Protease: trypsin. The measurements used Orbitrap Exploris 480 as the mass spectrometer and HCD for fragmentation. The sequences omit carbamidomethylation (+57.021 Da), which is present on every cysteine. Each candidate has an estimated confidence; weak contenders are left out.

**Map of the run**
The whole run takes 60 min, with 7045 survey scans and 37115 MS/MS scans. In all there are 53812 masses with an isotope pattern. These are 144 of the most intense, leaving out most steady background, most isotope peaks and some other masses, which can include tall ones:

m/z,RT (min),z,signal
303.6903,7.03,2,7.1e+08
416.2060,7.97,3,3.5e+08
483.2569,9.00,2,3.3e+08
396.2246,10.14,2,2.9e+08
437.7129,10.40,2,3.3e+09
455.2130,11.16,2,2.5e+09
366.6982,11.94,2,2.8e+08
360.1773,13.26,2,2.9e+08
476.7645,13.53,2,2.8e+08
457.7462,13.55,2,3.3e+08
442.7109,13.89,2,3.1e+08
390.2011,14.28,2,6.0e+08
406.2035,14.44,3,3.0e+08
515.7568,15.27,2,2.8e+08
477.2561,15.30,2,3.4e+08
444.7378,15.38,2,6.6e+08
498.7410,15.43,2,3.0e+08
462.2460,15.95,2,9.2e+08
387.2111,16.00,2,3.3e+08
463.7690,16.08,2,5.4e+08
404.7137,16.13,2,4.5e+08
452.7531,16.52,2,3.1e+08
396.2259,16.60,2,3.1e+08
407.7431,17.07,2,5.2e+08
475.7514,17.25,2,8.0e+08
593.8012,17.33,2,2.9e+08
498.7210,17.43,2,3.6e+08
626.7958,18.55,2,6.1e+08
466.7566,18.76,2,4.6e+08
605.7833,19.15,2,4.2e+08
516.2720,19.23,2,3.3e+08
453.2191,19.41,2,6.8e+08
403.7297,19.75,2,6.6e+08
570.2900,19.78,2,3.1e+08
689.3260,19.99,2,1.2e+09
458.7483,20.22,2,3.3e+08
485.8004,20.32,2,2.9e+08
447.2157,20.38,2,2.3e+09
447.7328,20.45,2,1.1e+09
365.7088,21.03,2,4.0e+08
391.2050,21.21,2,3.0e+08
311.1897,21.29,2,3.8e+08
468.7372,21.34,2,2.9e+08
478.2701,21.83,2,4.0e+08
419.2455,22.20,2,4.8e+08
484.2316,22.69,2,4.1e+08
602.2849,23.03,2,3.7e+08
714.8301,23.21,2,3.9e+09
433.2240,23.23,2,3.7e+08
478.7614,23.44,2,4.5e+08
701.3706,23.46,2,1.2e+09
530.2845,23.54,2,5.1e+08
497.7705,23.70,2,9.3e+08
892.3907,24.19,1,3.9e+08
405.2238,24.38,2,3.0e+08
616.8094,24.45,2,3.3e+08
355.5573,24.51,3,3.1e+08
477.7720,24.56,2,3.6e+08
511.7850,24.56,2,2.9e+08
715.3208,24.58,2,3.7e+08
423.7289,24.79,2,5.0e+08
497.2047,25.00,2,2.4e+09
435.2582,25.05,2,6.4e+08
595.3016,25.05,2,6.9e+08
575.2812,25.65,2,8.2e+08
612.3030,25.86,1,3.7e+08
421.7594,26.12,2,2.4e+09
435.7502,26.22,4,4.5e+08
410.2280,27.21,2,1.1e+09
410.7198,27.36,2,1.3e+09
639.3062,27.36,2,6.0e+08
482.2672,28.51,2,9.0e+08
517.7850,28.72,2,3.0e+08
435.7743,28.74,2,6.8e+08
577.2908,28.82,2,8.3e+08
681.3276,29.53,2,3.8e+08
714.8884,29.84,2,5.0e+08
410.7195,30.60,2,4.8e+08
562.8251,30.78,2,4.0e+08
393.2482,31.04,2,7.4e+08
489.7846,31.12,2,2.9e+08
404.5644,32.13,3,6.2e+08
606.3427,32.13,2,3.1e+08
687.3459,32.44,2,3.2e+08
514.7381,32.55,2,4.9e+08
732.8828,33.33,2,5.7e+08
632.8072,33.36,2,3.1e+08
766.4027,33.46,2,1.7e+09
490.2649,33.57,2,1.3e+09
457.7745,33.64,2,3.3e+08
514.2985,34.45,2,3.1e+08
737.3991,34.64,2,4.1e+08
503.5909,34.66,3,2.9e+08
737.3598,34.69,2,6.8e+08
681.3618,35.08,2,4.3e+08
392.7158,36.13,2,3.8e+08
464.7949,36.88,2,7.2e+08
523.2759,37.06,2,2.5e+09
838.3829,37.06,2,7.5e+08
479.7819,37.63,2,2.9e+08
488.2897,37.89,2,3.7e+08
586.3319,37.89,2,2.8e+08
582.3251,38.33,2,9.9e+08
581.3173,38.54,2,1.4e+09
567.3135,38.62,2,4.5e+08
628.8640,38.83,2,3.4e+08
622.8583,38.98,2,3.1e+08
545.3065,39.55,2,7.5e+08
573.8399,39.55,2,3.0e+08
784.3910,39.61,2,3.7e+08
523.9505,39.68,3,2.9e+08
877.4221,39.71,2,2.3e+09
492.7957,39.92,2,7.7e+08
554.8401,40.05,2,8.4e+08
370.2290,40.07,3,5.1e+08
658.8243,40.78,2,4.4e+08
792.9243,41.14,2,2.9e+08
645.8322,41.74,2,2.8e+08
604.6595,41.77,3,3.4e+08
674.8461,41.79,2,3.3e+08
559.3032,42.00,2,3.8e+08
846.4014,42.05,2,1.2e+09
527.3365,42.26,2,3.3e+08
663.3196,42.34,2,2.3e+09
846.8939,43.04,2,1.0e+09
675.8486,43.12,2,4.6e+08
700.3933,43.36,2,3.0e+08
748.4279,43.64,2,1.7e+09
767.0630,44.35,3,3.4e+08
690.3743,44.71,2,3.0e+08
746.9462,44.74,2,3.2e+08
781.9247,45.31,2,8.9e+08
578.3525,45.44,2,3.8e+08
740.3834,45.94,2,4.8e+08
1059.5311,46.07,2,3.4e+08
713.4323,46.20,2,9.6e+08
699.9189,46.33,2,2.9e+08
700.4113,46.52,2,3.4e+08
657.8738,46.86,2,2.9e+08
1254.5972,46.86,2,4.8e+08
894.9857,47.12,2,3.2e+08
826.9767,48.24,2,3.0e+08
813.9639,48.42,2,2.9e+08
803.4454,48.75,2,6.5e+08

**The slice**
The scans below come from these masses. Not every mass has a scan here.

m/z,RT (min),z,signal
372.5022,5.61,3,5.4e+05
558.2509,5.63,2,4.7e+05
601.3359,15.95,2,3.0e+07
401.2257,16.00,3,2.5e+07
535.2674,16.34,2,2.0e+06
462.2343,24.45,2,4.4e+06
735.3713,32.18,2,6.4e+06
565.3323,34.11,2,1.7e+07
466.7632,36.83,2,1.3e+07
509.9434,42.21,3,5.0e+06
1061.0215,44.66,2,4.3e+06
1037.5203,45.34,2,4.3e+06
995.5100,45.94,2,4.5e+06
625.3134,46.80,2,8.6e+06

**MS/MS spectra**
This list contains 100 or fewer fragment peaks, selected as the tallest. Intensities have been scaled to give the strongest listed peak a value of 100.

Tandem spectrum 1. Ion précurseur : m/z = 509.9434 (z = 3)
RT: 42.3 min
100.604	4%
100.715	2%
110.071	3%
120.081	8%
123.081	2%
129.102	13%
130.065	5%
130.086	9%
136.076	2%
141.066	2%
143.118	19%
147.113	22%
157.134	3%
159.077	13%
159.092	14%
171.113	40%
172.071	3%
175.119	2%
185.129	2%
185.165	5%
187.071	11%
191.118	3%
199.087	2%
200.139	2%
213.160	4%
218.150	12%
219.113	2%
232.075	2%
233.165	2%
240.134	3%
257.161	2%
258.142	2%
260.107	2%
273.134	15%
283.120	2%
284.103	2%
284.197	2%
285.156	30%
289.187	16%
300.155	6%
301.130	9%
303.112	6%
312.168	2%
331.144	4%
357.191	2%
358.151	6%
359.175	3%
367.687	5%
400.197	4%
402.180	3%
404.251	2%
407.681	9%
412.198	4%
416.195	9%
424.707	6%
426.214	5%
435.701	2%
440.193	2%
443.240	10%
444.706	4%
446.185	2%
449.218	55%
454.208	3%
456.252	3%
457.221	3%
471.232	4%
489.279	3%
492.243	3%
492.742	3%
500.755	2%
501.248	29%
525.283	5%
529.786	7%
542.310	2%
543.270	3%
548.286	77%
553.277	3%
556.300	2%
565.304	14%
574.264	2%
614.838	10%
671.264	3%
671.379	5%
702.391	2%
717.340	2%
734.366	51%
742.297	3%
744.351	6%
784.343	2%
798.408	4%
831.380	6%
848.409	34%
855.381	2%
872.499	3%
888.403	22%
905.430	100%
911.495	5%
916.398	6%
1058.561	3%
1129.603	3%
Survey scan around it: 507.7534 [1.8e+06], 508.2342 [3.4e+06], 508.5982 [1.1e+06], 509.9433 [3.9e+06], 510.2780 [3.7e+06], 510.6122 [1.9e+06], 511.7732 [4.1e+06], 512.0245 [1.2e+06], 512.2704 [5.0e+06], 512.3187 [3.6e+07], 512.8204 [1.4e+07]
Top hit: DALVAFLEQHKEK
Estimated confidence: probable
Lower-ranked matches: -
Peak labels: 147.113 -> y1 +K | 404.251 -> y3 +KE | 798.408 -> y6 +EQH | 911.495 -> y7 +L | 456.252 -> y7++ | 1058.561 -> y8 +F | 529.786 -> y8++ | 1129.603 -> y9 +A | 565.304 -> y9++ | 614.838 -> y10++ +V | 671.379 -> y11++ +L | 187.071 -> b2 +DA | 300.155 -> b3 +L | 129.102 -> y1-H2O | 130.086 -> y1-NH3 | 258.142 -> y2-H2O | 556.300 -> y9-H2O++ | 159.077 -> a2 | 110.071 -> imm. H | 120.081 -> imm. F

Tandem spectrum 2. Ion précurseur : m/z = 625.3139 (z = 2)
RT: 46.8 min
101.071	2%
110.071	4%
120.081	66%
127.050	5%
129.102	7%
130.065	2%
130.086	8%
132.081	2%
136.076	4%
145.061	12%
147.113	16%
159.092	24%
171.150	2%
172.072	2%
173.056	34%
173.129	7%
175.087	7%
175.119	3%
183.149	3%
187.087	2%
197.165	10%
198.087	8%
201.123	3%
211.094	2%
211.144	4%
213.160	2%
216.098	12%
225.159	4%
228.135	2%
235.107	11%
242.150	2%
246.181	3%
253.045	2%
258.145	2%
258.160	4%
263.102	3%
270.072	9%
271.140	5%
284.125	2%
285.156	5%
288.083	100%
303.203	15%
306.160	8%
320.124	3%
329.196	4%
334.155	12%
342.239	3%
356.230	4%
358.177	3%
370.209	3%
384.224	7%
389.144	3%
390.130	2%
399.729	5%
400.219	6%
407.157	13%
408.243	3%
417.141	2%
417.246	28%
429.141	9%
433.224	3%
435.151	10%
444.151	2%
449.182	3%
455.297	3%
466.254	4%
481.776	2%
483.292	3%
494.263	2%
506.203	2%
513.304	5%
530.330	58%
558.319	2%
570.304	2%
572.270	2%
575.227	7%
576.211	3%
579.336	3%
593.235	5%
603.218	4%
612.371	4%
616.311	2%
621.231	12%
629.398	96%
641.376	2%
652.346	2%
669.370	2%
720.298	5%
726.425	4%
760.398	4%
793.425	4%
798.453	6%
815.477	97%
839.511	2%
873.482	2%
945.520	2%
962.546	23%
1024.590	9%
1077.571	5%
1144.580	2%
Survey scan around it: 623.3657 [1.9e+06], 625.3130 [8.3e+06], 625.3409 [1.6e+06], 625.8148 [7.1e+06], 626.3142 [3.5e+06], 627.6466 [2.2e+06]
Top hit: DGDFWVLNGVK
Estimated confidence: confident
Lower-ranked matches: -
Peak labels: 147.113 -> y1 +K | 246.181 -> y2 +V | 303.203 -> y3 +G | 417.246 -> y4 +N | 530.330 -> y5 +L | 629.398 -> y6 +V | 815.477 -> y7 +W | 408.243 -> y7++ | 962.546 -> y8 +F | 481.776 -> y8++ | 1077.571 -> y9 +D | 173.056 -> b2 +DG | 288.083 -> b3 +D | 435.151 -> b4 +F | 621.231 -> b5 +W | 720.298 -> b6 +V | 129.102 -> y1-H2O | 130.086 -> y1-NH3 | 400.219 -> y4-NH3 | 513.304 -> y5-NH3 | 612.371 -> y6-NH3 | 798.453 -> y7-NH3 | 399.729 -> y7-NH3++ | 945.520 -> y8-NH3 | 270.072 -> b3-H2O | 417.141 -> b4-H2O | 603.218 -> b5-H2O | 145.061 -> a2 | 407.157 -> a4 | 593.235 -> a5 | 616.311 -> p-H2O++ | 172.072 -> int NG | 213.160 -> int VL | 228.135 -> int LN | 235.107 -> int DF-CO | 263.102 -> int DF | 271.140 -> int NGV | 285.156 -> int LNG | 306.160 -> int FW-CO | 320.124 -> int GDF | 334.155 -> int FW | 384.224 -> int VLNG | 433.224 -> int FWV | 449.182 -> int DFW | 506.203 -> int GDFW | 120.081 -> imm. F | 159.092 -> imm. W

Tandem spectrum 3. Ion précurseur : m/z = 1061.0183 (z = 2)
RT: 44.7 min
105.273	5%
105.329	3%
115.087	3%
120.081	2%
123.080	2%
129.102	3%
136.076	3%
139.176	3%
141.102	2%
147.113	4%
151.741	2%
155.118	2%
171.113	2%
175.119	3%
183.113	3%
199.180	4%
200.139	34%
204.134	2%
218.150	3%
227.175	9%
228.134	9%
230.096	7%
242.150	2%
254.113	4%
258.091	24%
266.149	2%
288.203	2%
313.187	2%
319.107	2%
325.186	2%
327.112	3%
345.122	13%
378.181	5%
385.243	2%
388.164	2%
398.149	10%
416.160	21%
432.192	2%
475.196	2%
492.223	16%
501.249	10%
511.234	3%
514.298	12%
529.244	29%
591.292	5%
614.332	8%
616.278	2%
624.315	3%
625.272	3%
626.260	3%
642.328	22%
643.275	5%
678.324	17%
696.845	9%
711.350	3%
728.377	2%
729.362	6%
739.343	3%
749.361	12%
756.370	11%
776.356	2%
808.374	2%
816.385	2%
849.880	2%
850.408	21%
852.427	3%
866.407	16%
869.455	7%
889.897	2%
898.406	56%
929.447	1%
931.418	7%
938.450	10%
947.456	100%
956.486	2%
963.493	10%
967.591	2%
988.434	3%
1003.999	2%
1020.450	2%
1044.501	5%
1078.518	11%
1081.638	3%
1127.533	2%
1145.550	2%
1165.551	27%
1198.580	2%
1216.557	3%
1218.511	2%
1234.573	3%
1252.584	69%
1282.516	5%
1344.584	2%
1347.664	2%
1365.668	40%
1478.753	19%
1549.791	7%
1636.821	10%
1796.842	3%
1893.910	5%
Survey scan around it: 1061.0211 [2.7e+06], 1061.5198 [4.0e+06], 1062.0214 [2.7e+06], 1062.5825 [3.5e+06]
Top hit: NIPCSALLSSDITASVNCAK
Estimated confidence: confident
Lower-ranked matches: -
Peak labels: 147.113 -> y1 +K | 218.150 -> y2 +A | 378.181 -> y3 +C | 492.223 -> y4 +N | 591.292 -> y5 +V | 678.324 -> y6 +S | 749.361 -> y7 +A | 850.408 -> y8 +T | 963.493 -> y9 +I | 1078.518 -> y10 +D | 1165.551 -> y11 +S | 1252.584 -> y12 +S | 1365.668 -> y13 +L | 1478.753 -> y14 +L | 1549.791 -> y15 +A | 1636.821 -> y16 +S | 1796.842 -> y17 +C | 1893.910 -> y18 +P | 947.456 -> y18++ | 1003.999 -> y19++ +I | 228.134 -> b2 +NI | 325.186 -> b3 +P | 756.370 -> b7 | 869.455 -> b8 +L | 956.486 -> b9 +S | 129.102 -> y1-H2O | 475.196 -> y4-NH3 | 1234.573 -> y12-H2O | 1347.664 -> y13-H2O | 938.450 -> y18-H2O++ | 625.272 -> b6-H2O | 626.260 -> b6-NH3 | 739.343 -> b7-NH3 | 852.427 -> b8-NH3 | 200.139 -> a2 | 728.377 -> a7 | 199.180 -> int LL-CO | 227.175 -> int LL | 230.096 -> int PC-CO | 258.091 -> int PC | 319.107 -> int CSA | 327.112 -> int PCS-H2O | 345.122 -> int PCS | 385.243 -> int SALL | 416.160 -> int PCSA | 432.192 -> int CSAL | 529.244 -> int PCSAL | 642.328 -> int PCSALL

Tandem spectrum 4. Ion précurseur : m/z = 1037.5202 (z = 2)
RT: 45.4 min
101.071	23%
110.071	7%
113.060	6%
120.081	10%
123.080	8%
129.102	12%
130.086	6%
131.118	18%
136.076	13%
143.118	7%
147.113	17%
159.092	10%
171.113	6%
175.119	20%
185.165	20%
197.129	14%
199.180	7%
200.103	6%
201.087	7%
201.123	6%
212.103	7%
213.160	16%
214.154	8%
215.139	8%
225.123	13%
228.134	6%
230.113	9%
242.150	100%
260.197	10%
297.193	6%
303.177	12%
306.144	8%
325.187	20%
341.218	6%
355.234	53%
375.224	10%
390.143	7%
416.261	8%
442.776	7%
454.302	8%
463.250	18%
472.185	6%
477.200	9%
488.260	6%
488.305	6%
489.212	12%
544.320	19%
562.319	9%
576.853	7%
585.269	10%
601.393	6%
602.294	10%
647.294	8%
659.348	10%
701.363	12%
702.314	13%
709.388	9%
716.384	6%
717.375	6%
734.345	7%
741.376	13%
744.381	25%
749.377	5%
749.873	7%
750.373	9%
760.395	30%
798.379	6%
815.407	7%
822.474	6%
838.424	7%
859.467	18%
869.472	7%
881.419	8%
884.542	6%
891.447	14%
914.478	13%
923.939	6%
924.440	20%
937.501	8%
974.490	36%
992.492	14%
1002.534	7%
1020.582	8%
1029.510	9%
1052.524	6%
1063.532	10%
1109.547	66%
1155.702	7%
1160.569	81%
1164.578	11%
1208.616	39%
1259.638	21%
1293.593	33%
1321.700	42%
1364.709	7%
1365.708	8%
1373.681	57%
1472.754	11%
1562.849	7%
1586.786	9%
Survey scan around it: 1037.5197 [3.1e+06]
Top hit: VLAGM(ox)NVNVWDVTDQIQR
Estimated confidence: confident
Lower-ranked matches: -
Peak labels: 175.119 -> y1 +R | 303.177 -> y2 +Q | 416.261 -> y3 +I | 544.320 -> y4 +Q | 659.348 -> y5 +D | 760.395 -> y6 +T | 859.467 -> y7 +V | 974.490 -> y8 +D | 1160.569 -> y9 +W | 1259.638 -> y10 +V | 1373.681 -> y11 +N | 1472.754 -> y12 +V | 1586.786 -> y13 +N | 213.160 -> b2 +VL | 341.218 -> b4 +AG | 602.294 -> b6 +M(ox)N | 701.363 -> b7 +V | 815.407 -> b8 +N | 914.478 -> b9 +V | 585.269 -> b6-NH3 | 798.379 -> b8-NH3 | 185.165 -> a2 | 242.150 -> int LAG | 390.143 -> int AGM(ox)N | 101.071 -> imm. Q | 159.092 -> imm. W

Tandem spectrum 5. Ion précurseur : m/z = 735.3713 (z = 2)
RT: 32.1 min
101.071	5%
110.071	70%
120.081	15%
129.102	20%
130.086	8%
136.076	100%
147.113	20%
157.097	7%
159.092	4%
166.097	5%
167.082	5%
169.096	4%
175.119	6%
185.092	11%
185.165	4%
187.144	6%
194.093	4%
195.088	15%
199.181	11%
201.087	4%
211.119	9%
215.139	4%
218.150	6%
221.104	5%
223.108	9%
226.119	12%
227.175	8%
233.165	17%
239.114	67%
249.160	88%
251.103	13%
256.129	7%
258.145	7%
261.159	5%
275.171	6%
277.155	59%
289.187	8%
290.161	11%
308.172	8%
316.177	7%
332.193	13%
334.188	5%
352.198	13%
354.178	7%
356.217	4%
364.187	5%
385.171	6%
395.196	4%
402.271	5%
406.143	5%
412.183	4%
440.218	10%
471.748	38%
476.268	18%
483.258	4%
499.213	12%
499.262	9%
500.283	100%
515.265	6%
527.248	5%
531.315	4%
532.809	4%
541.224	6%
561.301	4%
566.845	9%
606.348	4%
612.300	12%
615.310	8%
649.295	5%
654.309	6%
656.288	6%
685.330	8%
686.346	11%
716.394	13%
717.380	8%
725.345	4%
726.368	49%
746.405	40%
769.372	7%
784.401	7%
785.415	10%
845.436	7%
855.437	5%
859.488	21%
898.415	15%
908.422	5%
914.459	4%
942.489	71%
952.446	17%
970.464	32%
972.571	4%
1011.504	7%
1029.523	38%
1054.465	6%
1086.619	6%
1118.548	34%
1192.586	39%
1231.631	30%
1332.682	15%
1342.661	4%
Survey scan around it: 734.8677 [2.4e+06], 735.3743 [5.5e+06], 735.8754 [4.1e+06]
Top hit: HTIFGEVADPAGQK
Estimated confidence: confident
Lower-ranked matches: -
Peak labels: 147.113 -> y1 +K | 275.171 -> y2 +Q | 332.193 -> y3 +G | 500.283 -> y5 +PA | 615.310 -> y6 +D | 686.346 -> y7 +A | 785.415 -> y8 +V | 914.459 -> y9 +E | 1118.548 -> y11 +FG | 1231.631 -> y12 +I | 1332.682 -> y13 +T | 239.114 -> b2 +HT | 352.198 -> b3 +I | 499.262 -> b4 +F | 685.330 -> b6 +GE | 784.401 -> b7 +V | 855.437 -> b8 +A | 970.464 -> b9 +D | 129.102 -> y1-H2O | 130.086 -> y1-NH3 | 258.145 -> y2-NH3 | 483.258 -> y5-NH3 | 221.104 -> b2-H2O | 334.188 -> b3-H2O | 952.446 -> b9-H2O | 211.119 -> a2 | 726.368 -> p-H2O++ | 226.119 -> int PAG | 354.178 -> int PAGQ | 101.071 -> imm. Q | 110.071 -> imm. H | 120.081 -> imm. F
Probable second peptide in the scan: YLYSPEGQEIAAK, 2+, precursor 734.87. Ions: 218.150 -> y2 | 277.155 -> b2 | 289.187 -> y3 | 402.271 -> y4 | 440.218 -> b3 | 527.248 -> b4 | 531.315 -> y5 | 716.394 -> y7 | 845.436 -> y8 | 942.489 -> y9 | 1029.523 -> y10 | 1192.586 -> y11

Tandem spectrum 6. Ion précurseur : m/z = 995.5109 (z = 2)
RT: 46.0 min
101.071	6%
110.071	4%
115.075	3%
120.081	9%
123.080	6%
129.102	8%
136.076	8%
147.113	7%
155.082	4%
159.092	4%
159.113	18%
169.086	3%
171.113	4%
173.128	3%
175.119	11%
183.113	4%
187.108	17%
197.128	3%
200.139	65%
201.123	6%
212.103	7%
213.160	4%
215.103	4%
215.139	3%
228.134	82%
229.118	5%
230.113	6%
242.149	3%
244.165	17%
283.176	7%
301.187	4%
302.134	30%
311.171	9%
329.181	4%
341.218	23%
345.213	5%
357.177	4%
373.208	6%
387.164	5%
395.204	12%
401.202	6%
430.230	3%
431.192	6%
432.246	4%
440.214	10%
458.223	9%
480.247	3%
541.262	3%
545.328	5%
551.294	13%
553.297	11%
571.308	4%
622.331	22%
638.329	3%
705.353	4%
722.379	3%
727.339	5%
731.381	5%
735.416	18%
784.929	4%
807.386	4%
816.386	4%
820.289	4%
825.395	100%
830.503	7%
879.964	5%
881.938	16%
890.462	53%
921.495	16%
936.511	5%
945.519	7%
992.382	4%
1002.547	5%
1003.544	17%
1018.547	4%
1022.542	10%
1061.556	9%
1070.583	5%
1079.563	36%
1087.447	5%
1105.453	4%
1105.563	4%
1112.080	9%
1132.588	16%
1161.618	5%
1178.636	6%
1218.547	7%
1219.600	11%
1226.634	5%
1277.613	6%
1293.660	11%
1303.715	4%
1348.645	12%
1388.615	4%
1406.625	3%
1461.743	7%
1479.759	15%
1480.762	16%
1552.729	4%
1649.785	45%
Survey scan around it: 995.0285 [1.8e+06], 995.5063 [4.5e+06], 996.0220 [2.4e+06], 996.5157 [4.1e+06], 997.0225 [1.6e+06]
Top hit: NIIPGFENCDATILSTPK
Estimated confidence: probable
Lower-ranked matches: -
Peak labels: 147.113 -> y1 +K | 244.165 -> y2 +P | 345.213 -> y3 +T | 432.246 -> y4 +S | 545.328 -> y5 +L | 830.503 -> y8 +ATI | 945.519 -> y9 +D | 1105.563 -> y10 +C | 1219.600 -> y11 +N | 1348.645 -> y12 +E | 1552.729 -> y14 +GF | 1649.785 -> y15 +P | 825.395 -> y15++ | 881.938 -> y16++ +I | 228.134 -> b2 +NI | 341.218 -> b3 +I | 129.102 -> y1-H2O | 816.386 -> y15-H2O++ | 200.139 -> a2 | 401.202 -> int DATI | 431.192 -> int PGFE | 120.081 -> imm. F

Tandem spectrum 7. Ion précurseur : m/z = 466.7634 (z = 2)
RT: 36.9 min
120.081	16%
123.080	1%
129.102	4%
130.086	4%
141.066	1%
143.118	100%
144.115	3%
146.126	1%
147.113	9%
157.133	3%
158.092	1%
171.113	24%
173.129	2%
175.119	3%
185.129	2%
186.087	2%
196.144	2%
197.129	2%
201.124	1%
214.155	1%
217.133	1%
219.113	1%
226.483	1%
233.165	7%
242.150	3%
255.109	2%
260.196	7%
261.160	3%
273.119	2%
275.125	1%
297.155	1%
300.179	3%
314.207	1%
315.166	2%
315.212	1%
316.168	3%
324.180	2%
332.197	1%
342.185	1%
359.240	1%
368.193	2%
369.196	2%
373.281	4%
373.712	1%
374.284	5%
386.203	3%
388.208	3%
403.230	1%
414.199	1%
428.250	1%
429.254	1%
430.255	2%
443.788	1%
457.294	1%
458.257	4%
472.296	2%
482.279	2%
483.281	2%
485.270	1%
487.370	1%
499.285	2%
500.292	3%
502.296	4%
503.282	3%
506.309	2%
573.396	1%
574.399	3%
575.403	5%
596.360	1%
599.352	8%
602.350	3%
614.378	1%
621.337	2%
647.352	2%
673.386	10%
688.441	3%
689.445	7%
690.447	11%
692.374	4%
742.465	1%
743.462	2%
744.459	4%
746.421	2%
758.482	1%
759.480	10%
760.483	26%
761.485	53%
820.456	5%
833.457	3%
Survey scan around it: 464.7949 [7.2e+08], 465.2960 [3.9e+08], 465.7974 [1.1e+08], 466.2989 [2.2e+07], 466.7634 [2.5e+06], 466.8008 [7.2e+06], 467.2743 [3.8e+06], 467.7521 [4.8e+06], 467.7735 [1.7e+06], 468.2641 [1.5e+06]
Top hit: VSFPVEVR
Estimated confidence: probable
Lower-ranked matches: -
Peak labels: 175.119 -> y1 +R | 403.230 -> y3 +EV | 502.296 -> y4 +V | 599.352 -> y5 +P | 300.179 -> y5++ | 746.421 -> y6 +F | 373.712 -> y6++ | 833.457 -> y7 +S | 158.092 -> y1-NH3 | 386.203 -> y3-NH3 | 485.270 -> y4-NH3 | 316.168 -> b3-H2O | 120.081 -> imm. F

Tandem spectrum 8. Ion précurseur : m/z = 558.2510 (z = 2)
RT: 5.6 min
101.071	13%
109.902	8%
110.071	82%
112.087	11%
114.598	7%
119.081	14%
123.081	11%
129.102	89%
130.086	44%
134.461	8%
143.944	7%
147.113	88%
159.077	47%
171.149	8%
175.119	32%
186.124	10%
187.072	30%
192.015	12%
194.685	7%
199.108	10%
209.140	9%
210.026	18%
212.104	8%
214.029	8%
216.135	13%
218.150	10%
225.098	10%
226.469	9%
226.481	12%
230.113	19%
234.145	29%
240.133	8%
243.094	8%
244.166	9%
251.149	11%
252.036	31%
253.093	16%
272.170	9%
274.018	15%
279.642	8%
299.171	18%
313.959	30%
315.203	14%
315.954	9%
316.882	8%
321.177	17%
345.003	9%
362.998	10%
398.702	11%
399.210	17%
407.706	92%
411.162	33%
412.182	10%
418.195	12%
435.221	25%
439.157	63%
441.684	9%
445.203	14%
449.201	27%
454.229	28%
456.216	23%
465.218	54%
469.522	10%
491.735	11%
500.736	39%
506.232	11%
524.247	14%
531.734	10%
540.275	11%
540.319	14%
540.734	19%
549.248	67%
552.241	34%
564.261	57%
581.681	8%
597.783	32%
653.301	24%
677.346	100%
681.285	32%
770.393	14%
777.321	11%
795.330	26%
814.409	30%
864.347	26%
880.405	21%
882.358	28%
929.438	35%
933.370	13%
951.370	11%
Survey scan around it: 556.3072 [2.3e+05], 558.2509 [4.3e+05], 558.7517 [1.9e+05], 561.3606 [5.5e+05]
Top hit: DADHLENSSK
Estimated confidence: confident
Lower-ranked matches: -
Peak labels: 147.113 -> y1 +K | 234.145 -> y2 +S | 321.177 -> y3 +S | 435.221 -> y4 +N | 564.261 -> y5 +E | 677.346 -> y6 +L | 814.409 -> y7 +H | 407.706 -> y7++ | 929.438 -> y8 +D | 465.218 -> y8++ | 500.736 -> y9++ +A | 187.072 -> b2 +DA | 439.157 -> b4 +DH | 552.241 -> b5 +L | 681.285 -> b6 +E | 795.330 -> b7 +N | 882.358 -> b8 +S | 441.684 -> b8++ | 129.102 -> y1-H2O | 130.086 -> y1-NH3 | 216.135 -> y2-H2O | 418.195 -> y4-NH3 | 398.702 -> y7-H2O++ | 456.216 -> y8-H2O++ | 491.735 -> y9-H2O++ | 777.321 -> b7-H2O | 864.347 -> b8-H2O | 159.077 -> a2 | 411.162 -> a4 | 524.247 -> a5 | 549.248 -> p-H2O++ | 225.098 -> int DH-CO | 251.149 -> int HL | 253.093 -> int DH | 110.071 -> imm. H

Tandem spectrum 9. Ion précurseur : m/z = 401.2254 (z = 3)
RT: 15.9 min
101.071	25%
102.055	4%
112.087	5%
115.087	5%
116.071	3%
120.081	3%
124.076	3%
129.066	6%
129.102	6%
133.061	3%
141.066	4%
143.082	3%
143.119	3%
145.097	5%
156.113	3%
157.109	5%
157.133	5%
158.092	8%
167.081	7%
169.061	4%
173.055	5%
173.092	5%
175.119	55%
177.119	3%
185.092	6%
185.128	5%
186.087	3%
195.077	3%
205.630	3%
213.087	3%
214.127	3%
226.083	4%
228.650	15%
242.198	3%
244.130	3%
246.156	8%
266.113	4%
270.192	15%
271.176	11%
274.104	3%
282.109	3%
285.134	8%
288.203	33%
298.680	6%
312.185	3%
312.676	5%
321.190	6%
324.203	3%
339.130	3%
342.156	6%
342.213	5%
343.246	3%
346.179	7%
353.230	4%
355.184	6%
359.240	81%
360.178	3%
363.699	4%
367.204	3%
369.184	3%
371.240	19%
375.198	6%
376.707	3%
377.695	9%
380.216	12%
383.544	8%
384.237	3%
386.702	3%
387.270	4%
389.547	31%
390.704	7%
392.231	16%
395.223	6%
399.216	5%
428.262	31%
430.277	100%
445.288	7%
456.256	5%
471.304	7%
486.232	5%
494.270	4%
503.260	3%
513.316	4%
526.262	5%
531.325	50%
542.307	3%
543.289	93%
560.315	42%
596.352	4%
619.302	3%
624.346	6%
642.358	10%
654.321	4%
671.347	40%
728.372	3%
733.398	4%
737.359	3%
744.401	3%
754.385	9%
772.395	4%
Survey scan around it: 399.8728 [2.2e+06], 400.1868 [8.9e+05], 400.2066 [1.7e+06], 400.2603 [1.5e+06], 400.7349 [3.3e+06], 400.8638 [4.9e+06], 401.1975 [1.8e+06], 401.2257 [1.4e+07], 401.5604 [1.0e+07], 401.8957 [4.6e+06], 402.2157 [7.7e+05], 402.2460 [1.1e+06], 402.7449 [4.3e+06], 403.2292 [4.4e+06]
Top hit: RLTGDQTAALR
Estimated confidence: confident
Lower-ranked matches: -
Peak labels: 175.119 -> y1 +R | 288.203 -> y2 +L | 359.240 -> y3 +A | 430.277 -> y4 +A | 531.325 -> y5 +T | 270.192 -> b2 +RL | 371.240 -> b3 +T | 428.262 -> b4 +G | 543.289 -> b5 +D | 671.347 -> b6 +Q | 772.395 -> b7 +T | 386.702 -> b7++ | 157.109 -> y1-H2O | 158.092 -> y1-NH3 | 271.176 -> y2-NH3 | 342.213 -> y3-NH3 | 513.316 -> y5-H2O | 642.358 -> y6-NH3 | 321.190 -> y6-H2O++ | 353.230 -> b3-H2O | 177.119 -> b3-H2O++ | 205.630 -> b4-H2O++ | 526.262 -> b5-NH3 | 654.321 -> b6-NH3 | 754.385 -> b7-H2O | 377.695 -> b7-H2O++ | 242.198 -> a2 | 343.246 -> a3 | 744.401 -> a7 | 395.223 -> p-H2O+++ | 115.087 -> int AA-CO | 143.082 -> int AA | 145.097 -> int TA-CO | 157.133 -> int AL-CO | 173.055 -> int GD | 173.092 -> int TA | 185.128 -> int AL | 244.130 -> int TAA | 274.104 -> int TGD | 101.071 -> imm. Q | 112.087 -> imm. R-NH3

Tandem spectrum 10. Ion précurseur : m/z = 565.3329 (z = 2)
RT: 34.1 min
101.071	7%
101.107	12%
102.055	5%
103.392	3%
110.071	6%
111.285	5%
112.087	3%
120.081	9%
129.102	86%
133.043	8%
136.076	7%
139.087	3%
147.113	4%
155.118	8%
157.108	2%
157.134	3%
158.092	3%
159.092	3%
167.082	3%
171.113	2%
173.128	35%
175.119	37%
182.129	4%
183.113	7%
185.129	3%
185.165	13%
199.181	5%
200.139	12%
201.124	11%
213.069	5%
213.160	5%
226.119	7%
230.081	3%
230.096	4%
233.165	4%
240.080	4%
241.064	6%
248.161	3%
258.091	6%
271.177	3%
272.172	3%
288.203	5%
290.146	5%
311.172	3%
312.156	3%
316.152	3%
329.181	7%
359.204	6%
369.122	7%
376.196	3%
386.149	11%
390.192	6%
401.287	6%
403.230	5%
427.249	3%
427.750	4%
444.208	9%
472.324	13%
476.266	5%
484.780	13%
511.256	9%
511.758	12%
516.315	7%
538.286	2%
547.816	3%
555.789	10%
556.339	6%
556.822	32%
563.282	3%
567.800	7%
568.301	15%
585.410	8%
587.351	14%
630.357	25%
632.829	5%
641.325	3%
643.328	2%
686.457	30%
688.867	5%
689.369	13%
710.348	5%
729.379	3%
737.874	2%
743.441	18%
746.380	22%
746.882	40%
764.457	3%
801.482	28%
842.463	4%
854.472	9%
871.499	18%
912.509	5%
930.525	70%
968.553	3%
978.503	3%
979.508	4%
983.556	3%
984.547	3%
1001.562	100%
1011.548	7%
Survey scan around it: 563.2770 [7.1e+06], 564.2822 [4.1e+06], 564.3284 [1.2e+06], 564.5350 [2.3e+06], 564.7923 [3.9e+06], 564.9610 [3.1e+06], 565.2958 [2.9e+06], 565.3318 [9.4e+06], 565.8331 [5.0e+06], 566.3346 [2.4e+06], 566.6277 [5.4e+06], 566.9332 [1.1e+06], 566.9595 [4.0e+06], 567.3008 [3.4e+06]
Top hit: KAEDTLALLR
Estimated confidence: confident
Lower-ranked matches: -
Peak labels: 175.119 -> y1 +R | 288.203 -> y2 +L | 401.287 -> y3 +L | 472.324 -> y4 +A | 585.410 -> y5 +L | 686.457 -> y6 +T | 801.482 -> y7 +D | 930.525 -> y8 +E | 1001.562 -> y9 +A | 200.139 -> b2 +KA | 329.181 -> b3 +E | 444.208 -> b4 +D | 729.379 -> b7 +TLA | 842.463 -> b8 +L | 157.108 -> y1-H2O | 158.092 -> y1-NH3 | 271.177 -> y2-NH3 | 912.509 -> y8-H2O | 983.556 -> y9-H2O | 182.129 -> b2-H2O | 183.113 -> b2-NH3 | 311.172 -> b3-H2O | 312.156 -> b3-NH3 | 101.107 -> a1 | 556.822 -> p-NH3++ | 102.055 -> imm. E | 112.087 -> imm. R-NH3
Probable second peptide in the scan: CPQINLIDR, 2+, precursor 564.79. Ions: 258.091 -> b2 | 290.146 -> y2 | 386.149 -> b3 | 403.230 -> y3 | 516.315 -> y4 | 630.357 -> y5 | 743.441 -> y6 | 871.499 -> y7 | 968.553 -> y8

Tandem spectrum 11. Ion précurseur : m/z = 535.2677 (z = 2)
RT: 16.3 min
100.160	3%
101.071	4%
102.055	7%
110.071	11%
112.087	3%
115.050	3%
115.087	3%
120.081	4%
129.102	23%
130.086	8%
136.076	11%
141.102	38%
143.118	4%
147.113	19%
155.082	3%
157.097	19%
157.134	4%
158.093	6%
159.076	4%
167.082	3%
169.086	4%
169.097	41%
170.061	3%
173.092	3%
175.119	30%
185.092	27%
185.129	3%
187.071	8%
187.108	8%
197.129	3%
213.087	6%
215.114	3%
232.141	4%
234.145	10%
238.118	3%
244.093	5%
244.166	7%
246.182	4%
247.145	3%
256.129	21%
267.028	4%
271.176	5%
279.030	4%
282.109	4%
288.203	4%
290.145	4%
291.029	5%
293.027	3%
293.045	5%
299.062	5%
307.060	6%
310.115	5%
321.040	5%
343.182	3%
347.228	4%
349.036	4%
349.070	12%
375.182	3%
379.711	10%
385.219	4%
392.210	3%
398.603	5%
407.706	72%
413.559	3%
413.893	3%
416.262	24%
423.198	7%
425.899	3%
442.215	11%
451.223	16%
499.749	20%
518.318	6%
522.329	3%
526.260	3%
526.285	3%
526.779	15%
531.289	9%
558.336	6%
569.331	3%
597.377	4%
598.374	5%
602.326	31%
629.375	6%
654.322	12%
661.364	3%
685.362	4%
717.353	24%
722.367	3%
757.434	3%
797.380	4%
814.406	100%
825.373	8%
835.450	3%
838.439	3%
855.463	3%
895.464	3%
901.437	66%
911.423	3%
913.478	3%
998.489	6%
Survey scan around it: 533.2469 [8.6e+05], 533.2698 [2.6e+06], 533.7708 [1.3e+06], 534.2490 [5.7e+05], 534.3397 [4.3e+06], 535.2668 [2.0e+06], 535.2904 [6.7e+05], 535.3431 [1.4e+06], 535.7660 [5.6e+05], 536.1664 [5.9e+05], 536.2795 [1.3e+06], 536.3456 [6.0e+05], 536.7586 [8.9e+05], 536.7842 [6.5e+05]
Top hit: APSPDADQIR
Estimated confidence: confident
Lower-ranked matches: -
Peak labels: 175.119 -> y1 +R | 288.203 -> y2 +I | 416.262 -> y3 +Q | 531.289 -> y4 +D | 602.326 -> y5 +A | 717.353 -> y6 +D | 814.406 -> y7 +P | 407.706 -> y7++ | 901.437 -> y8 +S | 451.223 -> y8++ | 998.489 -> y9 +P | 499.749 -> y9++ | 169.097 -> b2 +AP | 256.129 -> b3 +S | 158.093 -> y1-NH3 | 271.176 -> y2-NH3 | 797.380 -> y7-NH3 | 442.215 -> y8-H2O++ | 238.118 -> b3-H2O | 141.102 -> a2 | 526.260 -> p-H2O++ | 157.097 -> int PS-CO | 159.076 -> int DA-CO | 167.082 -> int PS-H2O | 185.092 -> int PS | 187.071 -> int DA | 213.087 -> int PD | 244.093 -> int DQ | 101.071 -> imm. Q | 112.087 -> imm. R-NH3

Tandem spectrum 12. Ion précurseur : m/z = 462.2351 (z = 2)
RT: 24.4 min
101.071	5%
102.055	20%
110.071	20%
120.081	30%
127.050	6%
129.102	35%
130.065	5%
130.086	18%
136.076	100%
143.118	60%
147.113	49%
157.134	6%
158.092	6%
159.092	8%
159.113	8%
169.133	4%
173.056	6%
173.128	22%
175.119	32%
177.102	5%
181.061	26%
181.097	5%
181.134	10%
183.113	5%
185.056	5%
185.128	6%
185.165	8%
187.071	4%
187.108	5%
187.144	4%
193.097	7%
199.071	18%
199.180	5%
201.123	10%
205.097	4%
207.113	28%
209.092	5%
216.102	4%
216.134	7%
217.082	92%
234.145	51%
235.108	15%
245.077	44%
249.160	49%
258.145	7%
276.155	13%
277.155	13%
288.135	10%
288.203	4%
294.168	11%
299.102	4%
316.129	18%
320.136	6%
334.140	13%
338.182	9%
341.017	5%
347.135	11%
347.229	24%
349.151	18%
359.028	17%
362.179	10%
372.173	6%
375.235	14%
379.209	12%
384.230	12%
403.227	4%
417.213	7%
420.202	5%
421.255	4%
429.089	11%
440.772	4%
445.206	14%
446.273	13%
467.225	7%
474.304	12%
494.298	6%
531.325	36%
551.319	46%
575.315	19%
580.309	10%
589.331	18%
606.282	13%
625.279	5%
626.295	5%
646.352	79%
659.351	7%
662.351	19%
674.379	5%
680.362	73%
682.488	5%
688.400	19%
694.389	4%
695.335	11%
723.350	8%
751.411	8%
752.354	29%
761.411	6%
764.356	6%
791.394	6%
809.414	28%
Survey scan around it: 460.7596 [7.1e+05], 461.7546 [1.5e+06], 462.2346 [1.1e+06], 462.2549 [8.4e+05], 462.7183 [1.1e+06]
Top hit: GDGYGVSLR
Estimated confidence: probable
Lower-ranked matches: -
Peak labels: 175.119 -> y1 +R | 288.203 -> y2 +L | 375.235 -> y3 +S | 474.304 -> y4 +V | 531.325 -> y5 +G | 694.389 -> y6 +Y | 751.411 -> y7 +G | 173.056 -> b2 +GD | 158.092 -> y1-NH3 | 136.076 -> imm. Y

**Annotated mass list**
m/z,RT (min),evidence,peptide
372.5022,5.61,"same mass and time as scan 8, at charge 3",DADHLENSSK
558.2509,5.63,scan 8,DADHLENSSK
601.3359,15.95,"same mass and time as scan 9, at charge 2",RLTGDQTAALR
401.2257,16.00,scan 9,RLTGDQTAALR
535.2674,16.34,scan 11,APSPDADQIR
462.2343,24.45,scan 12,GDGYGVSLR
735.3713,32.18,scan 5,HTIFGEVADPAGQK
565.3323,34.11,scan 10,KAEDTLALLR
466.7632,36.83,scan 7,VSFPVEVR
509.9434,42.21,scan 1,DALVAFLEQHKEK
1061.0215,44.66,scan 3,NIPCSALLSSDITASVNCAK
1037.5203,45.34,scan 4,VLAGM(ox)NVNVWDVTDQIQR
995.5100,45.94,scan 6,NIIPGFENCDATILSTPK
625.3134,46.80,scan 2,DGDFWVLNGVK